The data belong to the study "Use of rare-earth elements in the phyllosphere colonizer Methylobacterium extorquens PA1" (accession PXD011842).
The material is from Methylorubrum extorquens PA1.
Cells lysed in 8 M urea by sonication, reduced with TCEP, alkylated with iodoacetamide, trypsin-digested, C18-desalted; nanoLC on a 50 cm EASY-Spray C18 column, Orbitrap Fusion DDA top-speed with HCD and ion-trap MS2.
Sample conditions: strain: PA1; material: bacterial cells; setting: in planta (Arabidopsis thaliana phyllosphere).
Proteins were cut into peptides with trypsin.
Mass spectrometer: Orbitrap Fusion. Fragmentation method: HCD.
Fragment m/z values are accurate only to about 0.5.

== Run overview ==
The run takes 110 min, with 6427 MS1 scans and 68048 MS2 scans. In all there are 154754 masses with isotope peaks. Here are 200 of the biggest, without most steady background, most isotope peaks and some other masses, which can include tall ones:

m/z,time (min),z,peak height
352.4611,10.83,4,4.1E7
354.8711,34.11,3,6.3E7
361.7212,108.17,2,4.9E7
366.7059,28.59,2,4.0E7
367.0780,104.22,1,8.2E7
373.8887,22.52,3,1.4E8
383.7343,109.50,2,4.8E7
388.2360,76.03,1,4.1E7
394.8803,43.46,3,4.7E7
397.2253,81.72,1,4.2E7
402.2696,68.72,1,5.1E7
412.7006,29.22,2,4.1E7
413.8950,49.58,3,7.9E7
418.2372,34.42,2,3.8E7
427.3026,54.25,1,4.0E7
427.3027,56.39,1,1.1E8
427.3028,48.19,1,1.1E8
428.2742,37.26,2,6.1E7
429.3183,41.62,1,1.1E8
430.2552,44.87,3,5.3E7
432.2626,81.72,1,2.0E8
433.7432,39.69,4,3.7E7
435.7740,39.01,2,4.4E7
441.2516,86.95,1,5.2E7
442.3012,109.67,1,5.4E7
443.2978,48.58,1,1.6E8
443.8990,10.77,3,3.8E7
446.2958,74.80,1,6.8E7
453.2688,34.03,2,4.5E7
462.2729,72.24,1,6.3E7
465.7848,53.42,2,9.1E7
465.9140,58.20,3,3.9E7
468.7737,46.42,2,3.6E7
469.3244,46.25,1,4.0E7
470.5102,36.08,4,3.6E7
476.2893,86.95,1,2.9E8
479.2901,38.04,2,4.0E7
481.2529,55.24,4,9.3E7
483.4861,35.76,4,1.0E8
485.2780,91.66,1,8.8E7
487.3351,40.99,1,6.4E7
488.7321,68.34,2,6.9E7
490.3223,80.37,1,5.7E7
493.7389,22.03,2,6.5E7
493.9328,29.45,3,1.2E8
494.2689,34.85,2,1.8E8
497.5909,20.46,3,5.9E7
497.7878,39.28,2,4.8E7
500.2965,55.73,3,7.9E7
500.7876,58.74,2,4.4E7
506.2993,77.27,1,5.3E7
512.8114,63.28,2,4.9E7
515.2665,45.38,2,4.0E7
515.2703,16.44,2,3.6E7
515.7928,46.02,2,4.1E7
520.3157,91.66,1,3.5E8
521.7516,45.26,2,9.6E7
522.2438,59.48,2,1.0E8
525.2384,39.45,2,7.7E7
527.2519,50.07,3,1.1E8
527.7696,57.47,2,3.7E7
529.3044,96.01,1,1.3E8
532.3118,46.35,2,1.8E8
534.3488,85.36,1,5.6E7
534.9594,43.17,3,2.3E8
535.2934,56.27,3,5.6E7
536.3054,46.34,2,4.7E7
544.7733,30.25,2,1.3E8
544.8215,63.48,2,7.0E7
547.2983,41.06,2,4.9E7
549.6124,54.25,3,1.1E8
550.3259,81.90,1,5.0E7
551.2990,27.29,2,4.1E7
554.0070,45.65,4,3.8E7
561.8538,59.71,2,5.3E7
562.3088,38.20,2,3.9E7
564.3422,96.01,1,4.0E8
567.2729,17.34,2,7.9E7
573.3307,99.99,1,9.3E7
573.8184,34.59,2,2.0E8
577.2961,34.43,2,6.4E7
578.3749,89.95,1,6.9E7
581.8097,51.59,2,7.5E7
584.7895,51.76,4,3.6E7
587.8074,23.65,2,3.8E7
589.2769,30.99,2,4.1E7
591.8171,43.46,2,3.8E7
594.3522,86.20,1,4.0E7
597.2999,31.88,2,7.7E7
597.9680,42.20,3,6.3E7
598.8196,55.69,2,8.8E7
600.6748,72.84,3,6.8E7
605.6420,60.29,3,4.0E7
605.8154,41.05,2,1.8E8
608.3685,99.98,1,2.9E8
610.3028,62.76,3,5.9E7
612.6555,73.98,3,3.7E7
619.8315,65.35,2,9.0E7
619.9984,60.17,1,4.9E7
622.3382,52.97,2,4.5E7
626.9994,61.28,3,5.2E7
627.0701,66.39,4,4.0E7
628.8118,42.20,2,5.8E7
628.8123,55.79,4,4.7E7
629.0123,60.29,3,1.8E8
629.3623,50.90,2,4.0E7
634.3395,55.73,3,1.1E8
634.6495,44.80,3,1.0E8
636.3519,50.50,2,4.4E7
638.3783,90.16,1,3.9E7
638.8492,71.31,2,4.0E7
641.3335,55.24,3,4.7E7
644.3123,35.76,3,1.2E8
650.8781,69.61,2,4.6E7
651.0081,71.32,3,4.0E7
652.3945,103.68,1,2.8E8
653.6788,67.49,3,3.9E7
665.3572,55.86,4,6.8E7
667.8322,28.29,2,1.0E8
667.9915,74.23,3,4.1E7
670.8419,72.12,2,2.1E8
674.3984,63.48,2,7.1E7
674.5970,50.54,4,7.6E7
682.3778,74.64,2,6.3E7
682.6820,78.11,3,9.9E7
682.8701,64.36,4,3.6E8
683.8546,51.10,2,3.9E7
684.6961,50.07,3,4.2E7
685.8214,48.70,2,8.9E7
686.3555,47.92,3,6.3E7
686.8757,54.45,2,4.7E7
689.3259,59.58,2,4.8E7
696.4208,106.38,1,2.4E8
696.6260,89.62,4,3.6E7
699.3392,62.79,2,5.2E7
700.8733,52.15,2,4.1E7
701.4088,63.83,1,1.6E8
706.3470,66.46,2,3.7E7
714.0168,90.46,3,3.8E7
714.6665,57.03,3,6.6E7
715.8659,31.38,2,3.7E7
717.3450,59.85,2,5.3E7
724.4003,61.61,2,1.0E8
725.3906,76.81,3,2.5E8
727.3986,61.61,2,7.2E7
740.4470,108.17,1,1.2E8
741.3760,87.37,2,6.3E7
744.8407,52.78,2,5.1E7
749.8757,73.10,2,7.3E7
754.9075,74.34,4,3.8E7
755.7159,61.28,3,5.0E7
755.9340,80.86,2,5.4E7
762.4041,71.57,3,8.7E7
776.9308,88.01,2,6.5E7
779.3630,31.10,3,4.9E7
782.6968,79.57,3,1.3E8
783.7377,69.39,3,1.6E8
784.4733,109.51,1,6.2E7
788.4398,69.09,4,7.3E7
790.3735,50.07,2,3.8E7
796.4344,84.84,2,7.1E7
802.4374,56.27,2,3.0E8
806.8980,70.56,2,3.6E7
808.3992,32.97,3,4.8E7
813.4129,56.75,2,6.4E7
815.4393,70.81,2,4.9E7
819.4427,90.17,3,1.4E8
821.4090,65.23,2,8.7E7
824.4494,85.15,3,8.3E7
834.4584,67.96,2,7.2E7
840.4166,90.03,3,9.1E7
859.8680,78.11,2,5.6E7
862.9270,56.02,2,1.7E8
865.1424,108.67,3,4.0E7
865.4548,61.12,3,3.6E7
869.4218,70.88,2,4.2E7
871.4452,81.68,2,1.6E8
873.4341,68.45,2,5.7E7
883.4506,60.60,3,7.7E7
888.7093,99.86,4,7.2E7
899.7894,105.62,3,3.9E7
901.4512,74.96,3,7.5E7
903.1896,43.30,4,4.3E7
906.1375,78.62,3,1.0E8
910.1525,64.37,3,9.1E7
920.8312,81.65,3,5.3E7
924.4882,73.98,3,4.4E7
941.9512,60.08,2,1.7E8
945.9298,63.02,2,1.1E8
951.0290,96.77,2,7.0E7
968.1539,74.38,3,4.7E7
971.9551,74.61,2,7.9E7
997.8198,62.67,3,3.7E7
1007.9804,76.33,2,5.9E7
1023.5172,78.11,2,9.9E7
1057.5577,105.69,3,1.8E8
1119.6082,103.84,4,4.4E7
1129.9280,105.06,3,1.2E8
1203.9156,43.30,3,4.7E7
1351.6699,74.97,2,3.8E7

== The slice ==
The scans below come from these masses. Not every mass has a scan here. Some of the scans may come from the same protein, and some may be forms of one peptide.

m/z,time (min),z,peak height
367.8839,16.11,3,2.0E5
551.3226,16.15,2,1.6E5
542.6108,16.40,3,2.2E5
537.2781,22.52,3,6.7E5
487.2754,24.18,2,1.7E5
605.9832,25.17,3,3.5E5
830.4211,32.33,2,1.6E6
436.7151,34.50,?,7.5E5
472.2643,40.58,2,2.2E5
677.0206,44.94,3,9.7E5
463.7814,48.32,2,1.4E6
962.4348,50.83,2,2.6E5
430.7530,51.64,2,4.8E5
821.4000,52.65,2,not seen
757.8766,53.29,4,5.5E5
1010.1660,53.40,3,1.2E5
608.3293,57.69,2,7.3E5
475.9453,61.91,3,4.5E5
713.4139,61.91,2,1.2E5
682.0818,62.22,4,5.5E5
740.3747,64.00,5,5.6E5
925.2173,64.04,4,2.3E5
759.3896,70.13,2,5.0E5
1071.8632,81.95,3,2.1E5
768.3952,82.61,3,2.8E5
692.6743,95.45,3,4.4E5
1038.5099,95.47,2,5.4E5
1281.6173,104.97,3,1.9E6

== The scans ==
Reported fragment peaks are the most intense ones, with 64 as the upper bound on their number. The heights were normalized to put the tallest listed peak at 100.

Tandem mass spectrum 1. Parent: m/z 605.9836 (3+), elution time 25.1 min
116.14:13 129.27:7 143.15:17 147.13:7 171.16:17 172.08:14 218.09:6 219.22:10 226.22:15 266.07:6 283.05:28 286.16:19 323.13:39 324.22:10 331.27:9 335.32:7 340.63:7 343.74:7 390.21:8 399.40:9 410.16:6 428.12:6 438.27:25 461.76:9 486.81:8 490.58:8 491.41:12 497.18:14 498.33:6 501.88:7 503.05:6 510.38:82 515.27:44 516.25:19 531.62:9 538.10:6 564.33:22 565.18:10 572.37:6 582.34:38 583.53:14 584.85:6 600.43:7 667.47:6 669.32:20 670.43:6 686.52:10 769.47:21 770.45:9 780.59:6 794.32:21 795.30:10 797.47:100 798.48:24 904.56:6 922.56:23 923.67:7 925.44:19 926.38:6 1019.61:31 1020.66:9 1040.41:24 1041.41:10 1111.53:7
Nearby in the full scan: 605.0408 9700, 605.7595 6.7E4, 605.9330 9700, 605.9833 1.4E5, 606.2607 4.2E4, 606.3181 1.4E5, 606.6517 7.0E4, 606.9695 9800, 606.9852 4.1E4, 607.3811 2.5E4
Fragment assignments: y1 116.14 | y3(2+) 171.16 | y4 438.27 | y7 667.47 | y10 922.56 | y10(2+) 461.76 | y11 1019.61 | y11(2+) 510.38 | b4 428.12 | b5 515.27 | b7 669.32 | b7(2+) 335.32 | b8 797.47 | b8(2+) 399.40 | y2-H2O 226.22 | y3-H2O 323.13 | y10-H2O 904.56 | a1 129.27 | a8 769.47 | b5 13C 516.25 | b7 13C 670.43 | b8 13C 798.48 | y10 13C 923.67 | y11 13C 1020.66
Assignment: RAEASPGQPPASGATPPKP
Match confidence: secure
Other possibilities: none

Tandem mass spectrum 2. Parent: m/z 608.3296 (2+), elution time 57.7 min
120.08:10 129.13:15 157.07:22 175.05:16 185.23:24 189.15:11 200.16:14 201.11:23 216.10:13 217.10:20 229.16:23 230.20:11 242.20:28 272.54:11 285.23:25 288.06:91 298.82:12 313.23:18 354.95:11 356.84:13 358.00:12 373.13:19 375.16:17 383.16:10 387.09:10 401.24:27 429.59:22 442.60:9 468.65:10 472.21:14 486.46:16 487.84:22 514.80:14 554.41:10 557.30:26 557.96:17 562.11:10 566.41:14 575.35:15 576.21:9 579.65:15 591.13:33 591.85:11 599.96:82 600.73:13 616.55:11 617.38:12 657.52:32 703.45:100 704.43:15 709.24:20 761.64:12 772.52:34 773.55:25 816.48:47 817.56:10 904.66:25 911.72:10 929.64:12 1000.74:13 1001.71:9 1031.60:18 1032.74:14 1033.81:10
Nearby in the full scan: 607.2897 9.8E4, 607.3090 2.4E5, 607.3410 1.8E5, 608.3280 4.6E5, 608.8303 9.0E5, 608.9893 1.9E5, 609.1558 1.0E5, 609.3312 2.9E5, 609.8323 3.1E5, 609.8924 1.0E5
Fragment assignments: y1 175.05 | y6 657.52 | y7 772.52 | y9(2+) 487.84 | y10 1031.60 | b2 185.23 | b3 242.20 | b4 313.23 | y2-NH3 229.16 | a4 285.23 | y10 13C 1032.74
Assignment: LAGAMDGLQLAR
Match confidence: secure
Other possibilities: none

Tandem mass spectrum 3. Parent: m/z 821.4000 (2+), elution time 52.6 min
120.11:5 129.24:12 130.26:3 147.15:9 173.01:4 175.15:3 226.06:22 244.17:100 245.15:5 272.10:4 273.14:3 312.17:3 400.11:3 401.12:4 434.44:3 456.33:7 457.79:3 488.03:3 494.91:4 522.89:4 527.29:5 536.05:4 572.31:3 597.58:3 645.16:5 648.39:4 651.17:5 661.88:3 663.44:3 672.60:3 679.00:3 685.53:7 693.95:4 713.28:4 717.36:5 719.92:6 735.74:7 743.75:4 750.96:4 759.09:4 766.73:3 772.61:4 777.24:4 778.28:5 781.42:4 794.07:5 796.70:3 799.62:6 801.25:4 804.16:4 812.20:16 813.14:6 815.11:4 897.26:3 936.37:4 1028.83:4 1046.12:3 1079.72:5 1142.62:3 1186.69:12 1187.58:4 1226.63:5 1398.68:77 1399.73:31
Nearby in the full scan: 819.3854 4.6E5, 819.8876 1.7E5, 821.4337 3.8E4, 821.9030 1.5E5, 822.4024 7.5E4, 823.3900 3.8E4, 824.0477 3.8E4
Fragment assignments: y1 147.15 | y2 244.17 | y4 456.33 | y11(2+) 661.88 | b2 173.01 | b10 1186.69 | b12 1398.68 | y1-H2O 129.24 | y2-H2O 226.06 | p-H2O(2+) 812.20 | Imm-F 120.11 | b10 13C 1187.58 | b12 13C 1399.73
Assignment: TAFFTEGRFEPDPK
Match confidence: probable
Other possibilities: none

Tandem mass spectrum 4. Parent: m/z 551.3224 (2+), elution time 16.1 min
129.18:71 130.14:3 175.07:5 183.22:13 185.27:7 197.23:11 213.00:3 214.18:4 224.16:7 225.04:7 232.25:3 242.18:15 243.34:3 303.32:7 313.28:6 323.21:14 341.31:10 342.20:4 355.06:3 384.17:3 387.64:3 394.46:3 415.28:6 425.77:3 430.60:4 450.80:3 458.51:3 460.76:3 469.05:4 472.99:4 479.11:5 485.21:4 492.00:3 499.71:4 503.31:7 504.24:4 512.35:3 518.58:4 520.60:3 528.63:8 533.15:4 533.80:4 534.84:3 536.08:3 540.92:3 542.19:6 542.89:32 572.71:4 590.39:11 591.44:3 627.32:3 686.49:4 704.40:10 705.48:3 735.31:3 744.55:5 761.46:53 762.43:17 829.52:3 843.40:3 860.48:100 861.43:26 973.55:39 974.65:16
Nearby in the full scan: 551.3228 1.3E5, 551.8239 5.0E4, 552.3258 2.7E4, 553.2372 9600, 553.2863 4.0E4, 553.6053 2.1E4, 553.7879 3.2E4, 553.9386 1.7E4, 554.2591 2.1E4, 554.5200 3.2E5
Fragment assignments: y1 175.07 | y2 232.25 | y3 303.32 | y5 503.31 | y6 590.39 | y7 704.40 | y8 761.46 | y9 860.48 | y10 973.55 | b2 242.18 | b3 341.31 | b5 512.35 | b2-H2O 224.16 | b3-H2O 323.21 | a3 313.28 | y6 13C 591.44 | y7 13C 705.48 | y8 13C 762.43 | y9 13C 861.43 | y10 13C 974.65
Assignment: KLVGNSSLAGR
Match confidence: secure
Other possibilities: none

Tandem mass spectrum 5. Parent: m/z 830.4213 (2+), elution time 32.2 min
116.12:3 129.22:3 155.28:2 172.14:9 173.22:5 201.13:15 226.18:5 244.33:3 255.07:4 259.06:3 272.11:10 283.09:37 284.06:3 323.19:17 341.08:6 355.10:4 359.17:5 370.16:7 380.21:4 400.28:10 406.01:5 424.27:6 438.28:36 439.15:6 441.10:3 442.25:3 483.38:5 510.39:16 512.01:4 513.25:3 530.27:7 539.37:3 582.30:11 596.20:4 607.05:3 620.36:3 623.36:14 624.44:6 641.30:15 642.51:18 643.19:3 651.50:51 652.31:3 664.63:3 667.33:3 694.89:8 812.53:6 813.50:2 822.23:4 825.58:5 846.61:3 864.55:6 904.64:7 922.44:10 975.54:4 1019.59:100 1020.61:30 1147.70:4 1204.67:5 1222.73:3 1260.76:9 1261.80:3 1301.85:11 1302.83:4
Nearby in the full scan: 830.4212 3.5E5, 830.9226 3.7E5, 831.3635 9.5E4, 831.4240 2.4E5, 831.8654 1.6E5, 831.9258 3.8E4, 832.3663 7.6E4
Against scan 1, the neutral mass is about 156.10 Da lighter. Shared peaks include scan 1's y1, y4, y7, y10, y11 and y11(2+). Moved by the same mass: that scan's b4 to 272.11 (b3 here), b5 to 359.17 (b4 here), b7 to 513.25 (b6 here), b8 to 641.30 (b7 here).
Fragment assignments: y1 116.12 | y4 438.28 | y5 539.37 | y7 667.33 | y9 825.58 | y10 922.44 | y11 1019.59 | y11(2+) 510.39 | y12 1147.70 | y14 1301.85 | y14(2+) 651.50 | y15(2+) 694.89 | b2 201.13 | b3 272.11 | b4 359.17 | b6 513.25 | b7 641.30 | y2-H2O 226.18 | y3-H2O 323.19 | y14-H2O(2+) 642.51 | b7-H2O 623.36 | b11-H2O 975.54 | b7-H2O 13C 624.44 | y11 13C 1020.61 | y14 13C 1302.83
Assignment: AEASPGQPPASGATPPKP
Match confidence: secure
Other possibilities: none

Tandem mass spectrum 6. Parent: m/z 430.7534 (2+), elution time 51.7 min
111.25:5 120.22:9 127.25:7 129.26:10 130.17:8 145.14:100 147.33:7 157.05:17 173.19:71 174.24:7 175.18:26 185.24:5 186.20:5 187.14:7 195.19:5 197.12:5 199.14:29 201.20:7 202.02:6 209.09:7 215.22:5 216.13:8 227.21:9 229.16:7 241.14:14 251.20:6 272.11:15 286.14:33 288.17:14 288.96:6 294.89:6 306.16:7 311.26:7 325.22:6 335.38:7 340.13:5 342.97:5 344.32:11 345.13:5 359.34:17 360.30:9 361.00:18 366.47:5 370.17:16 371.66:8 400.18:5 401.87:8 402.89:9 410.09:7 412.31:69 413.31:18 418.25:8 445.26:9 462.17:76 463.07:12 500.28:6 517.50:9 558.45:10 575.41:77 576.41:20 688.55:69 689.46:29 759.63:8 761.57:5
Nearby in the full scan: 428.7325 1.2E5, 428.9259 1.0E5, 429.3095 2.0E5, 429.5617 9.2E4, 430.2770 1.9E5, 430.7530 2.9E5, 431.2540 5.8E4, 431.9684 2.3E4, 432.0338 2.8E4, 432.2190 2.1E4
Fragment assignments: y1 175.18 | y3 462.17 | y4 575.41 | y4(2+) 288.17 | y5 688.55 | y6 759.63 | b2 173.19 | b3 286.14 | b5 500.28 | y1-H2O 157.05 | y2-NH3 344.32 | y3-NH3 445.26 | y4-NH3 558.45 | a2 145.14 | y3 13C 463.07 | y4 13C 576.41 | y5 13C 689.46
Assignment: TALITWR
Match confidence: secure
Other possibilities: none

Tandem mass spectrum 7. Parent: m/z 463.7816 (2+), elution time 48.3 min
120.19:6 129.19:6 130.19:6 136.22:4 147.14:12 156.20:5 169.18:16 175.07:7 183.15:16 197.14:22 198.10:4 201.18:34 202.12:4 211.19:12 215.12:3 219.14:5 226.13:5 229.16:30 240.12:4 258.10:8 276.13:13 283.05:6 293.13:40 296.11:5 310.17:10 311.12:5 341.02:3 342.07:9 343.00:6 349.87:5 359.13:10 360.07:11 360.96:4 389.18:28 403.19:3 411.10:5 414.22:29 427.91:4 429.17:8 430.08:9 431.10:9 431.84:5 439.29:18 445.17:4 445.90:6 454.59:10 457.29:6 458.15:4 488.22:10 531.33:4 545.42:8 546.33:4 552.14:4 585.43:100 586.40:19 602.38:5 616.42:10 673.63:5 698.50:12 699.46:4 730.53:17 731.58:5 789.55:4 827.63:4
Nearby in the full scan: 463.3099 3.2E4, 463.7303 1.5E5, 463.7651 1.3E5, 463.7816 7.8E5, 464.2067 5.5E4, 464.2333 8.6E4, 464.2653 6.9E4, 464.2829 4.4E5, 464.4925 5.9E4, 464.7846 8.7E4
Fragment assignments: y1 147.14 | y2 276.13 | y3 389.18 | y4 488.22 | y5 585.43 | y5(2+) 293.13 | y6 698.50 | b2 229.16 | b4 439.29 | y1-H2O 129.19 | y1-NH3 130.19 | y2-H2O 258.10 | b2-H2O 211.19 | a2 201.18 | y5 13C 586.40 | y6 13C 699.46
Assignment: EVIPVIEK
Match confidence: secure
Other possibilities: none

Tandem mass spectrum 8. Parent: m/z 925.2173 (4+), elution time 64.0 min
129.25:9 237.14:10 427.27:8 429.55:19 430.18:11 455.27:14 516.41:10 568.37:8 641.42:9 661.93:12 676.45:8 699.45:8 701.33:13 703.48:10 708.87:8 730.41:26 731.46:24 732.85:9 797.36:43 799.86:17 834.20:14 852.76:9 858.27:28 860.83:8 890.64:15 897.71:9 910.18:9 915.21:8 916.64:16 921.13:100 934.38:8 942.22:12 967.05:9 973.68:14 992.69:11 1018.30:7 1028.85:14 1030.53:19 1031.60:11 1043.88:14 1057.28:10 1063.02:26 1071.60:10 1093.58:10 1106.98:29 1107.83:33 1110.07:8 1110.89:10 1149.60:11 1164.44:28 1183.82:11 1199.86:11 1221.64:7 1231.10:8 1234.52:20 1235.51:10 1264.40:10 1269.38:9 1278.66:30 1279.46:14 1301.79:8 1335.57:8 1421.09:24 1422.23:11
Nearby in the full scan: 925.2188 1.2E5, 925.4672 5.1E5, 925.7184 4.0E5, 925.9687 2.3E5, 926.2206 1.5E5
Fragment assignments: y7 730.41 | y10 1030.53 | y13 1301.79 | b11(2+) 676.45 | b14(2+) 834.20 | b16(2+) 942.22 | b17(2+) 992.69 | b19(2+) 1071.60 | b20(2+) 1106.98 | b23(2+) 1234.52 | b27(2+) 1421.09 | b24-H2O(2+) 1269.38 | y18(2+) or y8 858.27 | p-H2O(4+) 921.13 | y10 13C 1031.60
Assignment: LVWDREAVRPEEGESETASALAASLGDKPVQGSSR
Match confidence: probable
Other possibilities: none

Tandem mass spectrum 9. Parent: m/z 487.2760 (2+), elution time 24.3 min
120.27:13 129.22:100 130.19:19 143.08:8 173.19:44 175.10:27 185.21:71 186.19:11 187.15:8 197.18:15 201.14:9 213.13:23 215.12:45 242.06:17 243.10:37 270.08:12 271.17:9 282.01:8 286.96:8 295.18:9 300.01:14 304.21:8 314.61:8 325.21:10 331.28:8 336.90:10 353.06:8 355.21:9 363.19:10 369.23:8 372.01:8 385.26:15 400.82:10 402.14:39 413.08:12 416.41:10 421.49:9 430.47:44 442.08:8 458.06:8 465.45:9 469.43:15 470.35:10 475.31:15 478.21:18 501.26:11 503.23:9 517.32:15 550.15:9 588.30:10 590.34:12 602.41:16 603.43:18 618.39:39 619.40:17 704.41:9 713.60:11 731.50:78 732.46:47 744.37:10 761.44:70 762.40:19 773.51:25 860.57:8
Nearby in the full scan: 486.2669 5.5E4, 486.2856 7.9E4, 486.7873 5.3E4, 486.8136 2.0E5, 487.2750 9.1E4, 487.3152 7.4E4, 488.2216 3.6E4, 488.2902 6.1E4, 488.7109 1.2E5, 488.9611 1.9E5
Compared with scan 4, the neutral mass is about 128.09 Da lighter. Recurring here: scan 4's y1, y5, y6, y7, y8 and y9. Moved by the same mass: that scan's b3 to 213.13 (b2 here).
Fragment assignments: y1 175.10 | y4 416.41 | y5 503.23 | y6 590.34 | y7 704.41 | y8 761.44 | y9 860.57 | b2 213.13 | b3 270.08 | y8-NH3 744.37 | a2 185.21 | a3 242.06 | p-H2O(2+) 478.21 | y8 13C 762.40
Assignment: LVGNSSLAGR
Match confidence: secure
Other possibilities: none

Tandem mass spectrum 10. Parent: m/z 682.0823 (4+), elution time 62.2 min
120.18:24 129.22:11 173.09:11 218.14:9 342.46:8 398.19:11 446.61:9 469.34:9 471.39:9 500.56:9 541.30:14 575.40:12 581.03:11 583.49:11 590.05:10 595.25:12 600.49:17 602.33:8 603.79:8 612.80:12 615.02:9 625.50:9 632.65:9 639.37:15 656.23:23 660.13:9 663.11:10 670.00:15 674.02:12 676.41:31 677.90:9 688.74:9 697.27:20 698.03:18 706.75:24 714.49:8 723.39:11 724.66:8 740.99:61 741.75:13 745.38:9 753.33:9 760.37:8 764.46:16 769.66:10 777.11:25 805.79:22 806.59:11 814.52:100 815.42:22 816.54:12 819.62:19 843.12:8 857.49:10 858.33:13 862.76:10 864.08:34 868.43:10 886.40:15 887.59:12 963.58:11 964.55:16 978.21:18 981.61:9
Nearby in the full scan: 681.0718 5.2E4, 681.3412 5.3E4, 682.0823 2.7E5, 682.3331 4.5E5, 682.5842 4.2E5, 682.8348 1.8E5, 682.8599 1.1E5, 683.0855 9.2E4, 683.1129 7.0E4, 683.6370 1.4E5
Fragment assignments: y2 218.14 | y5 541.30 | y6 656.23 | y9 963.58 | y14(2+) 740.99 | y15(2+) 814.52 | y16(2+) 864.08 | b7 600.49 | b11 886.40 | b5-H2O 398.19 | b11-H2O 868.43 | b12-H2O 981.61 | a2 173.09 | p-H2O(4+) 677.90 | Imm-F 120.18
Assignment: LSGGTLATAGGLVFSGEEDGHLDAHDAK
Match confidence: secure
Other possibilities: none

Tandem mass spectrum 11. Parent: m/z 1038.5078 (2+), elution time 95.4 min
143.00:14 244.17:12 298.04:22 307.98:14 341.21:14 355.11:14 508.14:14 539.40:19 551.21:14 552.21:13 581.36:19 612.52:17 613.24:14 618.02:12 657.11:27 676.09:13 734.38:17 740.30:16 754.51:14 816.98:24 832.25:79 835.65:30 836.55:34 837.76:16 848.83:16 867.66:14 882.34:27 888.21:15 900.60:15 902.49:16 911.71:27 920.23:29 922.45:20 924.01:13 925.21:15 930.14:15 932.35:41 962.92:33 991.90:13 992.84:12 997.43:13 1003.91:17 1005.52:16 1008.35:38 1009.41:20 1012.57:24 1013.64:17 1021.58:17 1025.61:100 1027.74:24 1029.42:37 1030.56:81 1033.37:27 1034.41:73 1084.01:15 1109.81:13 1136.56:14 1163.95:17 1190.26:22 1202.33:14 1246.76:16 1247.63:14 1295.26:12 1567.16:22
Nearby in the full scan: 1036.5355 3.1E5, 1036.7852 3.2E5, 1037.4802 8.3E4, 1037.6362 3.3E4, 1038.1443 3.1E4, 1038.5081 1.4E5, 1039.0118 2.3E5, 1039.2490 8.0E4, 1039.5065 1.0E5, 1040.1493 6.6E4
Fragment assignments: y5 612.52 | y18(2+) 932.35 | b2 143.00 | y4-NH3 508.14 | p-H2O(2+) 1029.42
Assignment: AAAPEAGDDAVVNGLLSAFC[Carbamidomethyl]K
Match confidence: probable
Other possibilities: none

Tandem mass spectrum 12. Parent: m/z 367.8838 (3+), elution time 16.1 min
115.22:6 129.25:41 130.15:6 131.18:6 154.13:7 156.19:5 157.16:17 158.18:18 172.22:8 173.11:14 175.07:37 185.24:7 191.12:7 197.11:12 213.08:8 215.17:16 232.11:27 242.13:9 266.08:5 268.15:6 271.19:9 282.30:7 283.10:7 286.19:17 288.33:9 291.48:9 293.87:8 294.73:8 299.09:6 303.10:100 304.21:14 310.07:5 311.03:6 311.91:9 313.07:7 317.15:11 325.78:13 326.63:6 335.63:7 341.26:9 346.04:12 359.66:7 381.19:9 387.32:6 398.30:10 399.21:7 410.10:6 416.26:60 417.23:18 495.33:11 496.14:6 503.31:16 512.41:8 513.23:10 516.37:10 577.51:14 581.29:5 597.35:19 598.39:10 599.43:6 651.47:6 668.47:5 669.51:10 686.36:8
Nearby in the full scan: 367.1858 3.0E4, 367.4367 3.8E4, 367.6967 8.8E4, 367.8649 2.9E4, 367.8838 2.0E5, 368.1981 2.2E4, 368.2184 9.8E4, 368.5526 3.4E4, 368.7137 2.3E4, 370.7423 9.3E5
The same neutral mass as scan 4, at another charge and at about the same time. The peaks in common include scan 4's b2, b3, b5, y1, y2, y3 and y5.
Fragment assignments: y1 175.07 | y2 232.11 | y3 303.10 | y4 416.26 | y5 503.31 | b2 242.13 | b3 341.26 | b4 398.30 | b5 512.41 | b7 686.36 | b6-H2O 581.29 | y8(2+) or b4-NH3 381.19 | y4 13C 417.23
Assignment: KLVGNSSLAGR
Match confidence: secure
Other possibilities: none

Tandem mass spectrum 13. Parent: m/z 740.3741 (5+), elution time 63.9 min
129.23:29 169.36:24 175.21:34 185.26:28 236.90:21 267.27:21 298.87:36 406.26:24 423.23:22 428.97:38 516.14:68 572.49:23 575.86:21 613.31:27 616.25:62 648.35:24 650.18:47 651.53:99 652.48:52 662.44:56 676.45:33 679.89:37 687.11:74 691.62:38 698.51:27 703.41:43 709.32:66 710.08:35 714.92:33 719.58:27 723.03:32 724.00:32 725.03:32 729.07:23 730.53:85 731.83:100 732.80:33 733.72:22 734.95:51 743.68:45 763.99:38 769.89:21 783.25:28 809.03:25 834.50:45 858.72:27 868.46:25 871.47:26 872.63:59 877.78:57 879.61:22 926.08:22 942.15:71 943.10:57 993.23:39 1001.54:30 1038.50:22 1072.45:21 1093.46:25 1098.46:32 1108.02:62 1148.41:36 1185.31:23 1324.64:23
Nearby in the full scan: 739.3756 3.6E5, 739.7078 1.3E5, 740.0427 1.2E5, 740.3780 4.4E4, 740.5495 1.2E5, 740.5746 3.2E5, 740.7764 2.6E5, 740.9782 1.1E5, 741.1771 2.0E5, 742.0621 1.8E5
Same neutral mass as scan 8, in a different charge state and at about the same time. The peaks in common include that scan's b11(2+), b16(2+) and y7.
Fragment assignments: y1 175.21 | y4 406.26 | y7 730.53 | y13(2+) 651.53 | y14(2+) 687.11 | y15(2+) 743.68 | y24(3+) 783.25 | b11(2+) 676.45 | b15(2+) 877.78 | b16(2+) 942.15 | b19(3+) 714.92 | a2 185.26 | y11(2+) or y18(3+) 572.49 | b13(2+) or y16-H2O(2+) 769.89
Assignment: LVWDREAVRPEEGESETASALAASLGDKPVQGSSR
Match confidence: secure
Other possibilities: none

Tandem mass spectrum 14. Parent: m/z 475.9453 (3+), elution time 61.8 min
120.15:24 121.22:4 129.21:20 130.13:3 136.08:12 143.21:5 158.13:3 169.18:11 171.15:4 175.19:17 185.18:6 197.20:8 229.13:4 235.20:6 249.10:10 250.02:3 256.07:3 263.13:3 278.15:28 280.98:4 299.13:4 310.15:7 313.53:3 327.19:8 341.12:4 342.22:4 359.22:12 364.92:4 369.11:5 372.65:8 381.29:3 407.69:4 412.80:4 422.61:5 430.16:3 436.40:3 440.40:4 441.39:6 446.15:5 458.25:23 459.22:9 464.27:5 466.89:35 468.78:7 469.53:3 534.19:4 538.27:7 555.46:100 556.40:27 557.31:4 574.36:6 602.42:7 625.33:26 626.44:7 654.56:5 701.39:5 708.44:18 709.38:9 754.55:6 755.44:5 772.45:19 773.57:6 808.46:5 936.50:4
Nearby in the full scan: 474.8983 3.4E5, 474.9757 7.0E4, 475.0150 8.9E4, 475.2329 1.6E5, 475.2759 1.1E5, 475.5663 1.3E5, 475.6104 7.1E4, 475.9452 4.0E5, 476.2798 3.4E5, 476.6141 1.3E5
Fragment assignments: y1 175.19 | y3 359.22 | y4 458.25 | y5 555.46 | y5(2+) 278.15 | y6 654.56 | b2 171.15 | b3 299.13 | b6 625.33 | b7 772.45 | b8(2+) 436.40 | y1-NH3 158.13 | y2-NH3 229.13 | a2 143.21 | Imm-F 120.15 | y4 13C 459.22 | y5 13C 556.40 | b7 13C 773.57
Assignment: GLKPNDFVPVLAR
Match confidence: secure
Other possibilities: none

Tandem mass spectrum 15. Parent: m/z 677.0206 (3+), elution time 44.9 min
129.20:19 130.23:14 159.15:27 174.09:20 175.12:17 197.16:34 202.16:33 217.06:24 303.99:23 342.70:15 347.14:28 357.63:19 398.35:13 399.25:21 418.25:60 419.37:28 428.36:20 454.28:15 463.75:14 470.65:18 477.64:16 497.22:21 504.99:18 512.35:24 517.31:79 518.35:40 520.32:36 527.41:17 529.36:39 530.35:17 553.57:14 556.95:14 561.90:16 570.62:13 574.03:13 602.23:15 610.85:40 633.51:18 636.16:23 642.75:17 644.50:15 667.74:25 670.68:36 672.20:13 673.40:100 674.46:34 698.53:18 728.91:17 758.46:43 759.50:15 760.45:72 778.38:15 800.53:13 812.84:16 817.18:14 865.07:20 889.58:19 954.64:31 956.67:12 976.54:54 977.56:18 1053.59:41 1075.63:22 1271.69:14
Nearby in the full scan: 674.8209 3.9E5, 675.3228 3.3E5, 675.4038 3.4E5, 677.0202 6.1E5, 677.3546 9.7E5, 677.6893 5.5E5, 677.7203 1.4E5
Fragment assignments: y1 175.12 | y3 347.14 | y4 418.25 | y5 517.31 | y7 673.40 | y8 760.45 | y9 889.58 | y10 976.54 | y11 1075.63 | y13 1271.69 | y14(2+) 672.20 | b2 202.16 | b7 758.46 | b8(2+) 428.36 | b9 954.64 | b10 1053.59 | b10(2+) 527.41 | b11-H2O(2+) 561.90 | b14-H2O(2+) 698.53 | a2 or y3(2+) 174.09 | y16(3+) or y11-H2O(2+) 529.36 | Imm-W 159.15 | y7 13C 674.46 | b7 13C 759.50 | y10 13C 977.56
Assignment: NSWGNKAPVVSESGVVATAR
Match confidence: secure
Other possibilities: none

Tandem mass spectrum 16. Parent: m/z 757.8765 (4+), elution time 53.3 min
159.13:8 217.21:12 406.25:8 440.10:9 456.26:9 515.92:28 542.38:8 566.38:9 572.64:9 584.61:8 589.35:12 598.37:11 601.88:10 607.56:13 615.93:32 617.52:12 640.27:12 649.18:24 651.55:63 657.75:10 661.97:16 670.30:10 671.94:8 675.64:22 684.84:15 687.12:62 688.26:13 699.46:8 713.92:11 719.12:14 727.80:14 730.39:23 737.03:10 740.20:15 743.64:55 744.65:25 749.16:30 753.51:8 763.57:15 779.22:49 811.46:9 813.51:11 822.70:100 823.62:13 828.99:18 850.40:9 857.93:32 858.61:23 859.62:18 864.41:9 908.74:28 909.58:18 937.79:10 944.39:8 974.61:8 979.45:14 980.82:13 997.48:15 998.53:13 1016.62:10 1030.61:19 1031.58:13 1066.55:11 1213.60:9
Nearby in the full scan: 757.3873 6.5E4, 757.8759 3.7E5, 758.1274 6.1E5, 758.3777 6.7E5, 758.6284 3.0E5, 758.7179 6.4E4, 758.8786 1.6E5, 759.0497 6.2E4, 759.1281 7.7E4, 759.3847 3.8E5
Against scan 13, the neutral mass is about 669.36 Da lighter. Shared peaks include scan 13's y4, y7, y13(2+), y14(2+) and y15(2+). Shifted by that mass, divided by the ion's charge: that scan's b16(2+) to 607.56 (b11(2+) here).
Fragment assignments: y4 406.25 | y7 730.39 | y8 858.61 | y10 1030.61 | y10(2+) 515.92 | y12(2+) 615.93 | y13(2+) 651.55 | y14(2+) 687.12 | y15(2+) 743.64 | y16(2+) 779.22 | y17(2+) 822.70 | y18(2+) 857.93 | y19(2+) 908.74 | y21(2+) 1016.62 | y23(3+) 740.20 | b4 456.26 | b7 811.46 | b9 997.48 | b11 1213.60 | b11(2+) 607.56 | b12(2+) 657.75 | b14(2+) 737.03 | b16(2+) 828.99 | b17(2+) 864.41 | b8-H2O 850.40 | b9-H2O 979.45 | b10-H2O 1066.55 | b15-H2O(2+) 763.57 | y18(3+) or y11(2+) 572.64 | p-H2O(4+) 753.51 | y10 13C 1031.58
Assignment: EAVRPEEGESETASALAASLGDKPVQGSSR
Match confidence: secure
Other possibilities: none

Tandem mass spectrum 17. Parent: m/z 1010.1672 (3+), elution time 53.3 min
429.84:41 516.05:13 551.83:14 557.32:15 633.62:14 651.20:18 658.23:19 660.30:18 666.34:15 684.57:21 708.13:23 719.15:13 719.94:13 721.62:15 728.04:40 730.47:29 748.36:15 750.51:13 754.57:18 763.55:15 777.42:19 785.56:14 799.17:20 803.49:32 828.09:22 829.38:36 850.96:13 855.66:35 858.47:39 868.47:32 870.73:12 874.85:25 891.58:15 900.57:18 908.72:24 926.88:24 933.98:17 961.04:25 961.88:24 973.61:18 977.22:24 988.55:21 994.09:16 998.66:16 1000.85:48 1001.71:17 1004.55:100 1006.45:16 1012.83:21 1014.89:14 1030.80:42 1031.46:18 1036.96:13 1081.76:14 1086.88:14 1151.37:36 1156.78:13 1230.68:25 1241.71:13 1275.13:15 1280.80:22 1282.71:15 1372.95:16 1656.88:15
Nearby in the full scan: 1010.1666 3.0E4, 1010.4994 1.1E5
Same neutral mass as scan 16, at another charge and at about the same time. The peaks in common include scan 16's b16(2+), y7, y10(2+) and y19(2+).
Fragment assignments: y7 730.47 | y8(2+) 429.84 | y9 973.61 | y10(2+) 516.05 | y12 1230.68 | y19(2+) 908.72 | b8 868.47 | b16 1656.88 | b16(2+) 829.38 | b15-H2O(2+) 763.55 | b17-H2O(2+) 855.66 | p-H2O(3+) 1004.55
Assignment: EAVRPEEGESETASALAASLGDKPVQGSSR
Match confidence: probable
Other possibilities: none

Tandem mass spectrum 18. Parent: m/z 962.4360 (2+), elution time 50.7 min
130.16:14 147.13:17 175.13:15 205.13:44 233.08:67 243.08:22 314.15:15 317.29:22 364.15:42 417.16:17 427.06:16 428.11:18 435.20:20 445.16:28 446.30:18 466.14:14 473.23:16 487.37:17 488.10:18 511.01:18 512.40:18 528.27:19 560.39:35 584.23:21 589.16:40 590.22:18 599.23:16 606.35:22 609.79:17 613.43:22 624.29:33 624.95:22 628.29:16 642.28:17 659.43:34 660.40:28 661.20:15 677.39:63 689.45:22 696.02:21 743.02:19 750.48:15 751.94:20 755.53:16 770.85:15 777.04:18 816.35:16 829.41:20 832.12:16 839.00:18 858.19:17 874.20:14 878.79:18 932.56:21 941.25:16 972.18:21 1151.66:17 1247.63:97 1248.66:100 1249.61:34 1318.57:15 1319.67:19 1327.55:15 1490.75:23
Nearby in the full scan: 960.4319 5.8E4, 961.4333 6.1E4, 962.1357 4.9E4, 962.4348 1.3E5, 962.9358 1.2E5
Fragment assignments: y1 147.13 | y3 317.29 | y4 446.30 | y5 560.39 | y6 689.45 | y11 1247.63 | y11(2+) 624.29 | y12 1318.57 | b2 233.08 | b3 364.15 | b4 435.20 | b6 606.35 | b7 677.39 | y1-NH3 130.16 | b4-H2O 417.16 | b7-H2O 659.43 | a2 205.13
Assignment: TMMAGNAPC[Carbamidomethyl]STIENEGLK
Match confidence: secure
Other possibilities: none

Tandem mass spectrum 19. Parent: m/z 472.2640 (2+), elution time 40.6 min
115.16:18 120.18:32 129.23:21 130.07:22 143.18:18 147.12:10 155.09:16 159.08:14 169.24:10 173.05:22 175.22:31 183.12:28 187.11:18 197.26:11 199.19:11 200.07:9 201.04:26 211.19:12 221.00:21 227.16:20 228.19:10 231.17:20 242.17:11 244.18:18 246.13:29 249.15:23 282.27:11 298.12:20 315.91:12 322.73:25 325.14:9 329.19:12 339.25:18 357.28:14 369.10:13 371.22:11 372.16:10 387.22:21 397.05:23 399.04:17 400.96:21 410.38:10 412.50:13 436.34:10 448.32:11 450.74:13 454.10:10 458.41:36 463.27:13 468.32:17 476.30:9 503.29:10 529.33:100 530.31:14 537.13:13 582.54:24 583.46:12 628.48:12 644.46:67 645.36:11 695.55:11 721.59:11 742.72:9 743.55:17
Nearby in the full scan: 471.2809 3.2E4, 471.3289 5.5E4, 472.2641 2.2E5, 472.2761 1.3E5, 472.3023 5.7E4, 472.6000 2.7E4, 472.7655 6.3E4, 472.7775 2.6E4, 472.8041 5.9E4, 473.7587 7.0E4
Fragment assignments: y1 175.22 | y3 387.22 | y4 458.41 | y5 529.33 | y6 628.48 | y7 743.55 | b2 201.04 | b2-H2O 183.12 | b3-H2O 298.12 | a2 173.05 | p-H2O(2+) 463.27 | y5 13C 530.31
Assignment: EADVAAVIR
Match confidence: secure
Other possibilities: none

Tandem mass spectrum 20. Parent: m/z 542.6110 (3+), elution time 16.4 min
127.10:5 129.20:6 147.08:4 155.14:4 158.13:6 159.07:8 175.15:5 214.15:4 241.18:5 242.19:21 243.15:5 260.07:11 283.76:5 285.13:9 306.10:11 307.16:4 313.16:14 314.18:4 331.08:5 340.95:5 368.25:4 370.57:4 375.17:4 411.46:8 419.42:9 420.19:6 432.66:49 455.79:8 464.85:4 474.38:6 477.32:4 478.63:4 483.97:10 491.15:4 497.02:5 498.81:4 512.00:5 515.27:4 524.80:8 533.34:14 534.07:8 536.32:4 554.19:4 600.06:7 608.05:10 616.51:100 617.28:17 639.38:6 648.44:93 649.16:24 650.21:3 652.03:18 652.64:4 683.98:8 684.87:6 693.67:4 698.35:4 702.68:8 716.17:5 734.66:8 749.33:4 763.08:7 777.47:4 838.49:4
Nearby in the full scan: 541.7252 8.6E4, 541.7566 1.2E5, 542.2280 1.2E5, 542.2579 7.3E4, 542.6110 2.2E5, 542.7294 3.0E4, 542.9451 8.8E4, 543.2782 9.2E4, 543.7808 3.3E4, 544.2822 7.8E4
Fragment assignments: y1 175.15 | y3 419.42 | y13(2+) 648.44 | y13(3+) 432.66 | y14(2+) 683.98 | y16(2+) 763.08 | b2 159.07 | b3 260.07 | b4 331.08 | b3-H2O 242.19 | b4-H2O 313.16
Assignment: TGTAPGNRPGVAAGPM[Oxidation]R
Match confidence: probable
Other possibilities: none

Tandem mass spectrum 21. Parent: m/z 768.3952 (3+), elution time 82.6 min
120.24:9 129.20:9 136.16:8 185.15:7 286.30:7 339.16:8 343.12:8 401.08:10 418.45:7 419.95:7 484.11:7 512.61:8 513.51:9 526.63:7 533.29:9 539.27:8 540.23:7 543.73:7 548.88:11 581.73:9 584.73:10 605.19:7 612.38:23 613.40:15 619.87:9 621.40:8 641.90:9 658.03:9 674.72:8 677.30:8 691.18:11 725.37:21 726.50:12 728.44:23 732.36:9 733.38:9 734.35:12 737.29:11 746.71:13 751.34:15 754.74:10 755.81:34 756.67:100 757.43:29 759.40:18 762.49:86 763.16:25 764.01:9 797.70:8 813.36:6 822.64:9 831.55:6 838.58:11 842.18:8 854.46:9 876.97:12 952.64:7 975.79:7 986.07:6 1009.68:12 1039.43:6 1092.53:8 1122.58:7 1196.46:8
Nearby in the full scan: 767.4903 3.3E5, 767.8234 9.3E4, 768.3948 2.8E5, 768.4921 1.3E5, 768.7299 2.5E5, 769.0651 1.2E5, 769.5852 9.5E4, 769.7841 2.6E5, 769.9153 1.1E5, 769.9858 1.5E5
Fragment assignments: y5 612.38 | y6 725.37 | y7 838.58 | y7(2+) 419.95 | y9 1009.68 | b11(2+) 513.51 | b12(2+) 548.88 | b16(2+) 733.38 | y1-H2O 129.20 | p-H2O(3+) 762.49 | Imm-F 120.24 | y6 13C 726.50
Assignment: VKAAAPEAGDDAVVNGLLSAFC[Carbamidomethyl]K
Match confidence: uncertain
Other possibilities: none

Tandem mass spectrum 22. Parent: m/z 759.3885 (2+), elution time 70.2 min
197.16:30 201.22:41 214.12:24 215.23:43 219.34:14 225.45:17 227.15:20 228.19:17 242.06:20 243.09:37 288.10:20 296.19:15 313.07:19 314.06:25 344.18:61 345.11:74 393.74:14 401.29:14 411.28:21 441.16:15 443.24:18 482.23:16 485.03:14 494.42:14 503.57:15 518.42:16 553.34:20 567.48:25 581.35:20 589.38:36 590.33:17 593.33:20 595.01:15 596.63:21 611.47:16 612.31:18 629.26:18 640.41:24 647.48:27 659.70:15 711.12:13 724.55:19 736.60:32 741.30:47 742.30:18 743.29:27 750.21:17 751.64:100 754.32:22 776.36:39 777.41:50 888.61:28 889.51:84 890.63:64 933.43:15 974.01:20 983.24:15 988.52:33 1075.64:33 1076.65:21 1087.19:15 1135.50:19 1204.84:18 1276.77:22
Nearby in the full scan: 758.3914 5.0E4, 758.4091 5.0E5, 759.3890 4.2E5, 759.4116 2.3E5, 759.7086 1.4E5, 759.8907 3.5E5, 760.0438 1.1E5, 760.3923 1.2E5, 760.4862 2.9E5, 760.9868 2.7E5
Fragment assignments: y2 288.10 | y4 518.42 | y5 647.48 | y6 776.36 | y7 889.51 | y8 988.52 | y9 1075.64 | y10 1204.84 | b2 243.09 | b3 314.06 | b4 443.24 | b3-H2O 296.19 | a2 215.23 | p-H2O(2+) 750.21 | y9 13C 1076.65
Assignment: ELAESVLEETELR
Match confidence: secure
Other possibilities: none

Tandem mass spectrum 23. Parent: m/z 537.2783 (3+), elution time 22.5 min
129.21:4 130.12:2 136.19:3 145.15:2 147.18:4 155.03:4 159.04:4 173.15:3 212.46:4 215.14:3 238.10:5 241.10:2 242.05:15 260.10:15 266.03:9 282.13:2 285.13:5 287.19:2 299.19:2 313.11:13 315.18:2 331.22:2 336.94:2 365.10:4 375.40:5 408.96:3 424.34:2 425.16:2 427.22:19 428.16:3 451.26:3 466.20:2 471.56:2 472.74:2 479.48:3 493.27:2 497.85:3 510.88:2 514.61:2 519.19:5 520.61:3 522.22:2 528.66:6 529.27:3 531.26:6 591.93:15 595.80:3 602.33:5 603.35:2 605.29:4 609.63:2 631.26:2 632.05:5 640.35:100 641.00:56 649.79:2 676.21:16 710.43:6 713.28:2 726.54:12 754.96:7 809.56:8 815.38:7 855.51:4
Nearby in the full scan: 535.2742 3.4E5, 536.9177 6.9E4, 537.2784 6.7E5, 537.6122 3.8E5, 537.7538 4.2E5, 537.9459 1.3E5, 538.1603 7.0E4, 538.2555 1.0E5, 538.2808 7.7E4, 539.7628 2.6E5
Against scan 20, the neutral mass is about 16.00 Da lighter. Recurring here: scan 20's b2, b3 and b4. Moved by the same mass, divided by the ion's charge: scan 20's y13(2+) to 640.35, y14(2+) to 676.21, y16(2+) to 754.96.
Fragment assignments: y5(2+) 266.03 | y6 602.33 | y9 855.51 | y12(2+) 591.93 | y13(2+) 640.35 | y14(2+) 676.21 | y15(2+) 726.54 | y16(2+) 754.96 | b2 159.04 | b3 260.10 | b4 331.22 | b3-H2O 242.05 | b4-H2O 313.11 | b9(2+) or y13(3+) 427.22 | y6 13C 603.35
Assignment: TGTAPGNRPGVAAGPMR
Match confidence: secure
Other possibilities: none

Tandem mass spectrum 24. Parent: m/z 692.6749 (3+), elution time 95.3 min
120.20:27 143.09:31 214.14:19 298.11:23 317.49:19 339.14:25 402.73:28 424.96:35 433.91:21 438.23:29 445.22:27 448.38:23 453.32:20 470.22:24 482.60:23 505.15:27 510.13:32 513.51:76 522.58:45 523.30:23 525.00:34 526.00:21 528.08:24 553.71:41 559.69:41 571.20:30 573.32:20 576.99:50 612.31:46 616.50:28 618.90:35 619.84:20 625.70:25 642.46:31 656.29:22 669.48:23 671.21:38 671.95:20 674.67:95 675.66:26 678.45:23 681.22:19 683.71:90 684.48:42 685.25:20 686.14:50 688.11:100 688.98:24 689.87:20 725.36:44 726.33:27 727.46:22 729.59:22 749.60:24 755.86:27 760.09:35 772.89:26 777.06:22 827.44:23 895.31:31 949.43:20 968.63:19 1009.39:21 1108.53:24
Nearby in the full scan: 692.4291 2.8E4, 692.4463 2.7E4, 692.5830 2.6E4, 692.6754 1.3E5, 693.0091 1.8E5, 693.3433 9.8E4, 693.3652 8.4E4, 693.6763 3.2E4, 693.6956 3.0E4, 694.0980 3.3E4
Fragment assignments: y5 612.31 | y6 725.36 | y8 895.31 | y8(2+) 448.38 | y9 1009.39 | y10 1108.53 | b2 143.09 | b3 214.14 | b11 968.63 | Imm-F 120.20 | y6 13C 726.33
Assignment: AAAPEAGDDAVVNGLLSAFC[Carbamidomethyl]K
Match confidence: probable
Other possibilities: none

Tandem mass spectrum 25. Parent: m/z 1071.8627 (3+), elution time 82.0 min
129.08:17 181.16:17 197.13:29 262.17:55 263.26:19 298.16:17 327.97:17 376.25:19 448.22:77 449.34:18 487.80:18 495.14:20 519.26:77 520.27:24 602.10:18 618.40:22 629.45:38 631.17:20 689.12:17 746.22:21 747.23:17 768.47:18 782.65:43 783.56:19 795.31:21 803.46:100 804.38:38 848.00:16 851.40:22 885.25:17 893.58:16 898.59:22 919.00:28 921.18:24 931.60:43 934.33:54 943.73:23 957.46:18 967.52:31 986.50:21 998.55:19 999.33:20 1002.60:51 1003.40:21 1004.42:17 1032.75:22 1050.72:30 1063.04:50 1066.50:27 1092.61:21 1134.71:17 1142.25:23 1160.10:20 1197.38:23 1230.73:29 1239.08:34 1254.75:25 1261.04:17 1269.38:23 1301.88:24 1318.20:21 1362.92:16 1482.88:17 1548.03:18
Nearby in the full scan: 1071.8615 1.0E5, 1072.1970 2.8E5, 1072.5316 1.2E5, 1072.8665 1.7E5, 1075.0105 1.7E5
Fragment assignments: y2 262.17 | y3 448.22 | y4 519.26 | y5 618.40 | y8 803.46 | y9 931.60 | y10 1002.60 | y12 1230.73 | b4 495.14 | b10 1066.50 | b22(2+) 1142.25 | b3-H2O 376.25 | b16-H2O(2+) 848.00 | b17-H2O(2+) 898.59 | y3 13C 449.34 | y4 13C 520.27 | y8 13C 804.38 | y10 13C 1003.40
Assignment: YTETGEAKGEPTFSTLTAVDLAQGGAVAWSR
Match confidence: probable
Other possibilities: none

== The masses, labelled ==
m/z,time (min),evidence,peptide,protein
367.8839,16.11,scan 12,KLVGNSSLAGR,Gluconate 2-dehydrogenase (Acceptor) (B7KWH7)
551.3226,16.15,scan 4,KLVGNSSLAGR,Gluconate 2-dehydrogenase (Acceptor) (B7KWH7)
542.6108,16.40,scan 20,TGTAPGNRPGVAAGPM[Oxidation]R,Gluconate 2-dehydrogenase (Acceptor) (B7KWH7)
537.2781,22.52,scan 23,TGTAPGNRPGVAAGPMR,Gluconate 2-dehydrogenase (Acceptor) (B7KWH7)
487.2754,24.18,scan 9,LVGNSSLAGR,Gluconate 2-dehydrogenase (Acceptor) (B7KWH7)
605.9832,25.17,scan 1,RAEASPGQPPASGATPPKP,Gluconate 2-dehydrogenase (Acceptor) (B7KWH7)
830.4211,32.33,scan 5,AEASPGQPPASGATPPKP,Gluconate 2-dehydrogenase (Acceptor) (B7KWH7)
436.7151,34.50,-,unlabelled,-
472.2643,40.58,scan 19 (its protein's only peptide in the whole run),EADVAAVIR,Spermidine synthase (A0AAX3WKH5) (rests on one peptide)
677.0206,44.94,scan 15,NSWGNKAPVVSESGVVATAR,Gluconate 2-dehydrogenase (Acceptor) (B7KWH7)
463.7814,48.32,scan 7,EVIPVIEK,Alpha/beta hydrolase (A0A1S1NVF0)
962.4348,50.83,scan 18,TMMAGNAPC[Carbamidomethyl]STIENEGLK,Gluconate 2-dehydrogenase (Acceptor) (B7KWH7)
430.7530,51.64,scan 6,TALITWR,Gluconate 2-dehydrogenase (Acceptor) (B7KWH7)
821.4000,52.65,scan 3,TAFFTEGRFEPDPK,Gluconate 2-dehydrogenase (Acceptor) (B7KWH7)
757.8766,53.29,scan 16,EAVRPEEGESETASALAASLGDKPVQGSSR,Putative periplasmique quinoprotein alcohol dehydrogenase (A0A2N9AJP3)
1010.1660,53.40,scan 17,EAVRPEEGESETASALAASLGDKPVQGSSR,Putative periplasmique quinoprotein alcohol dehydrogenase (A0A2N9AJP3)
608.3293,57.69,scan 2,LAGAMDGLQLAR,Putative response regulator receiver (A0A2N9ARD6)
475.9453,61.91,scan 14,GLKPNDFVPVLAR,Gluconate 2-dehydrogenase (Acceptor) (B7KWH7)
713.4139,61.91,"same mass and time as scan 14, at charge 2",GLKPNDFVPVLAR,Gluconate 2-dehydrogenase (Acceptor) (B7KWH7)
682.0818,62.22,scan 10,LSGGTLATAGGLVFSGEEDGHLDAHDAK,Putative periplasmique quinoprotein alcohol dehydrogenase (A0A2N9AJP3)
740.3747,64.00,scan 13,LVWDREAVRPEEGESETASALAASLGDKPVQGSSR,Putative periplasmique quinoprotein alcohol dehydrogenase (A0A2N9AJP3)
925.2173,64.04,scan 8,LVWDREAVRPEEGESETASALAASLGDKPVQGSSR,Putative periplasmique quinoprotein alcohol dehydrogenase (A0A2N9AJP3)
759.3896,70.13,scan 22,ELAESVLEETELR,Putative response regulator receiver (A0A2N9ARD6)
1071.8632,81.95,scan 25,YTETGEAKGEPTFSTLTAVDLAQGGAVAWSR,Putative periplasmique quinoprotein alcohol dehydrogenase (A0A2N9AJP3)
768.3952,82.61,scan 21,VKAAAPEAGDDAVVNGLLSAFC[Carbamidomethyl]K (uncertain),"Gluconate 2-dehydrogenase (Acceptor) (B7KWH7), if the peptide is right"
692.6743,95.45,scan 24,AAAPEAGDDAVVNGLLSAFC[Carbamidomethyl]K,Gluconate 2-dehydrogenase (Acceptor) (B7KWH7)
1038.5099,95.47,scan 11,AAAPEAGDDAVVNGLLSAFC[Carbamidomethyl]K,Gluconate 2-dehydrogenase (Acceptor) (B7KWH7)
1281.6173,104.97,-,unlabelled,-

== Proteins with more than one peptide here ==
- Scans 1, 3, 4, 5, 6, 9, 11, 12, 14, 15, 18, 20, 23 and 24: 11 peptides of Gluconate 2-dehydrogenase (Acceptor) (Mchl_5292, B7KWH7, Methylorubrum extorquens). These scans cover residues 153-173, 199-209, 245-261, 385-404, 409-426, 440-452, 459-479 and 513-531 of its 531 residues. Scan 21 may belong here too.
- Scans 2 and 22: 2 peptides of Putative response regulator receiver (TK0001_3332, A0A2N9ARD6, Methylorubrum extorquens). These scans cover residues 84-96 and 126-137 of its 194 residues.
- Scans 8, 10, 13, 16, 17 and 25: 4 peptides of Putative periplasmique quinoprotein alcohol dehydrogenase (TK0001_0788, A0A2N9AJP3, Methylorubrum extorquens). These scans cover residues 169-203, 492-522 and 528-555 of its 612 residues.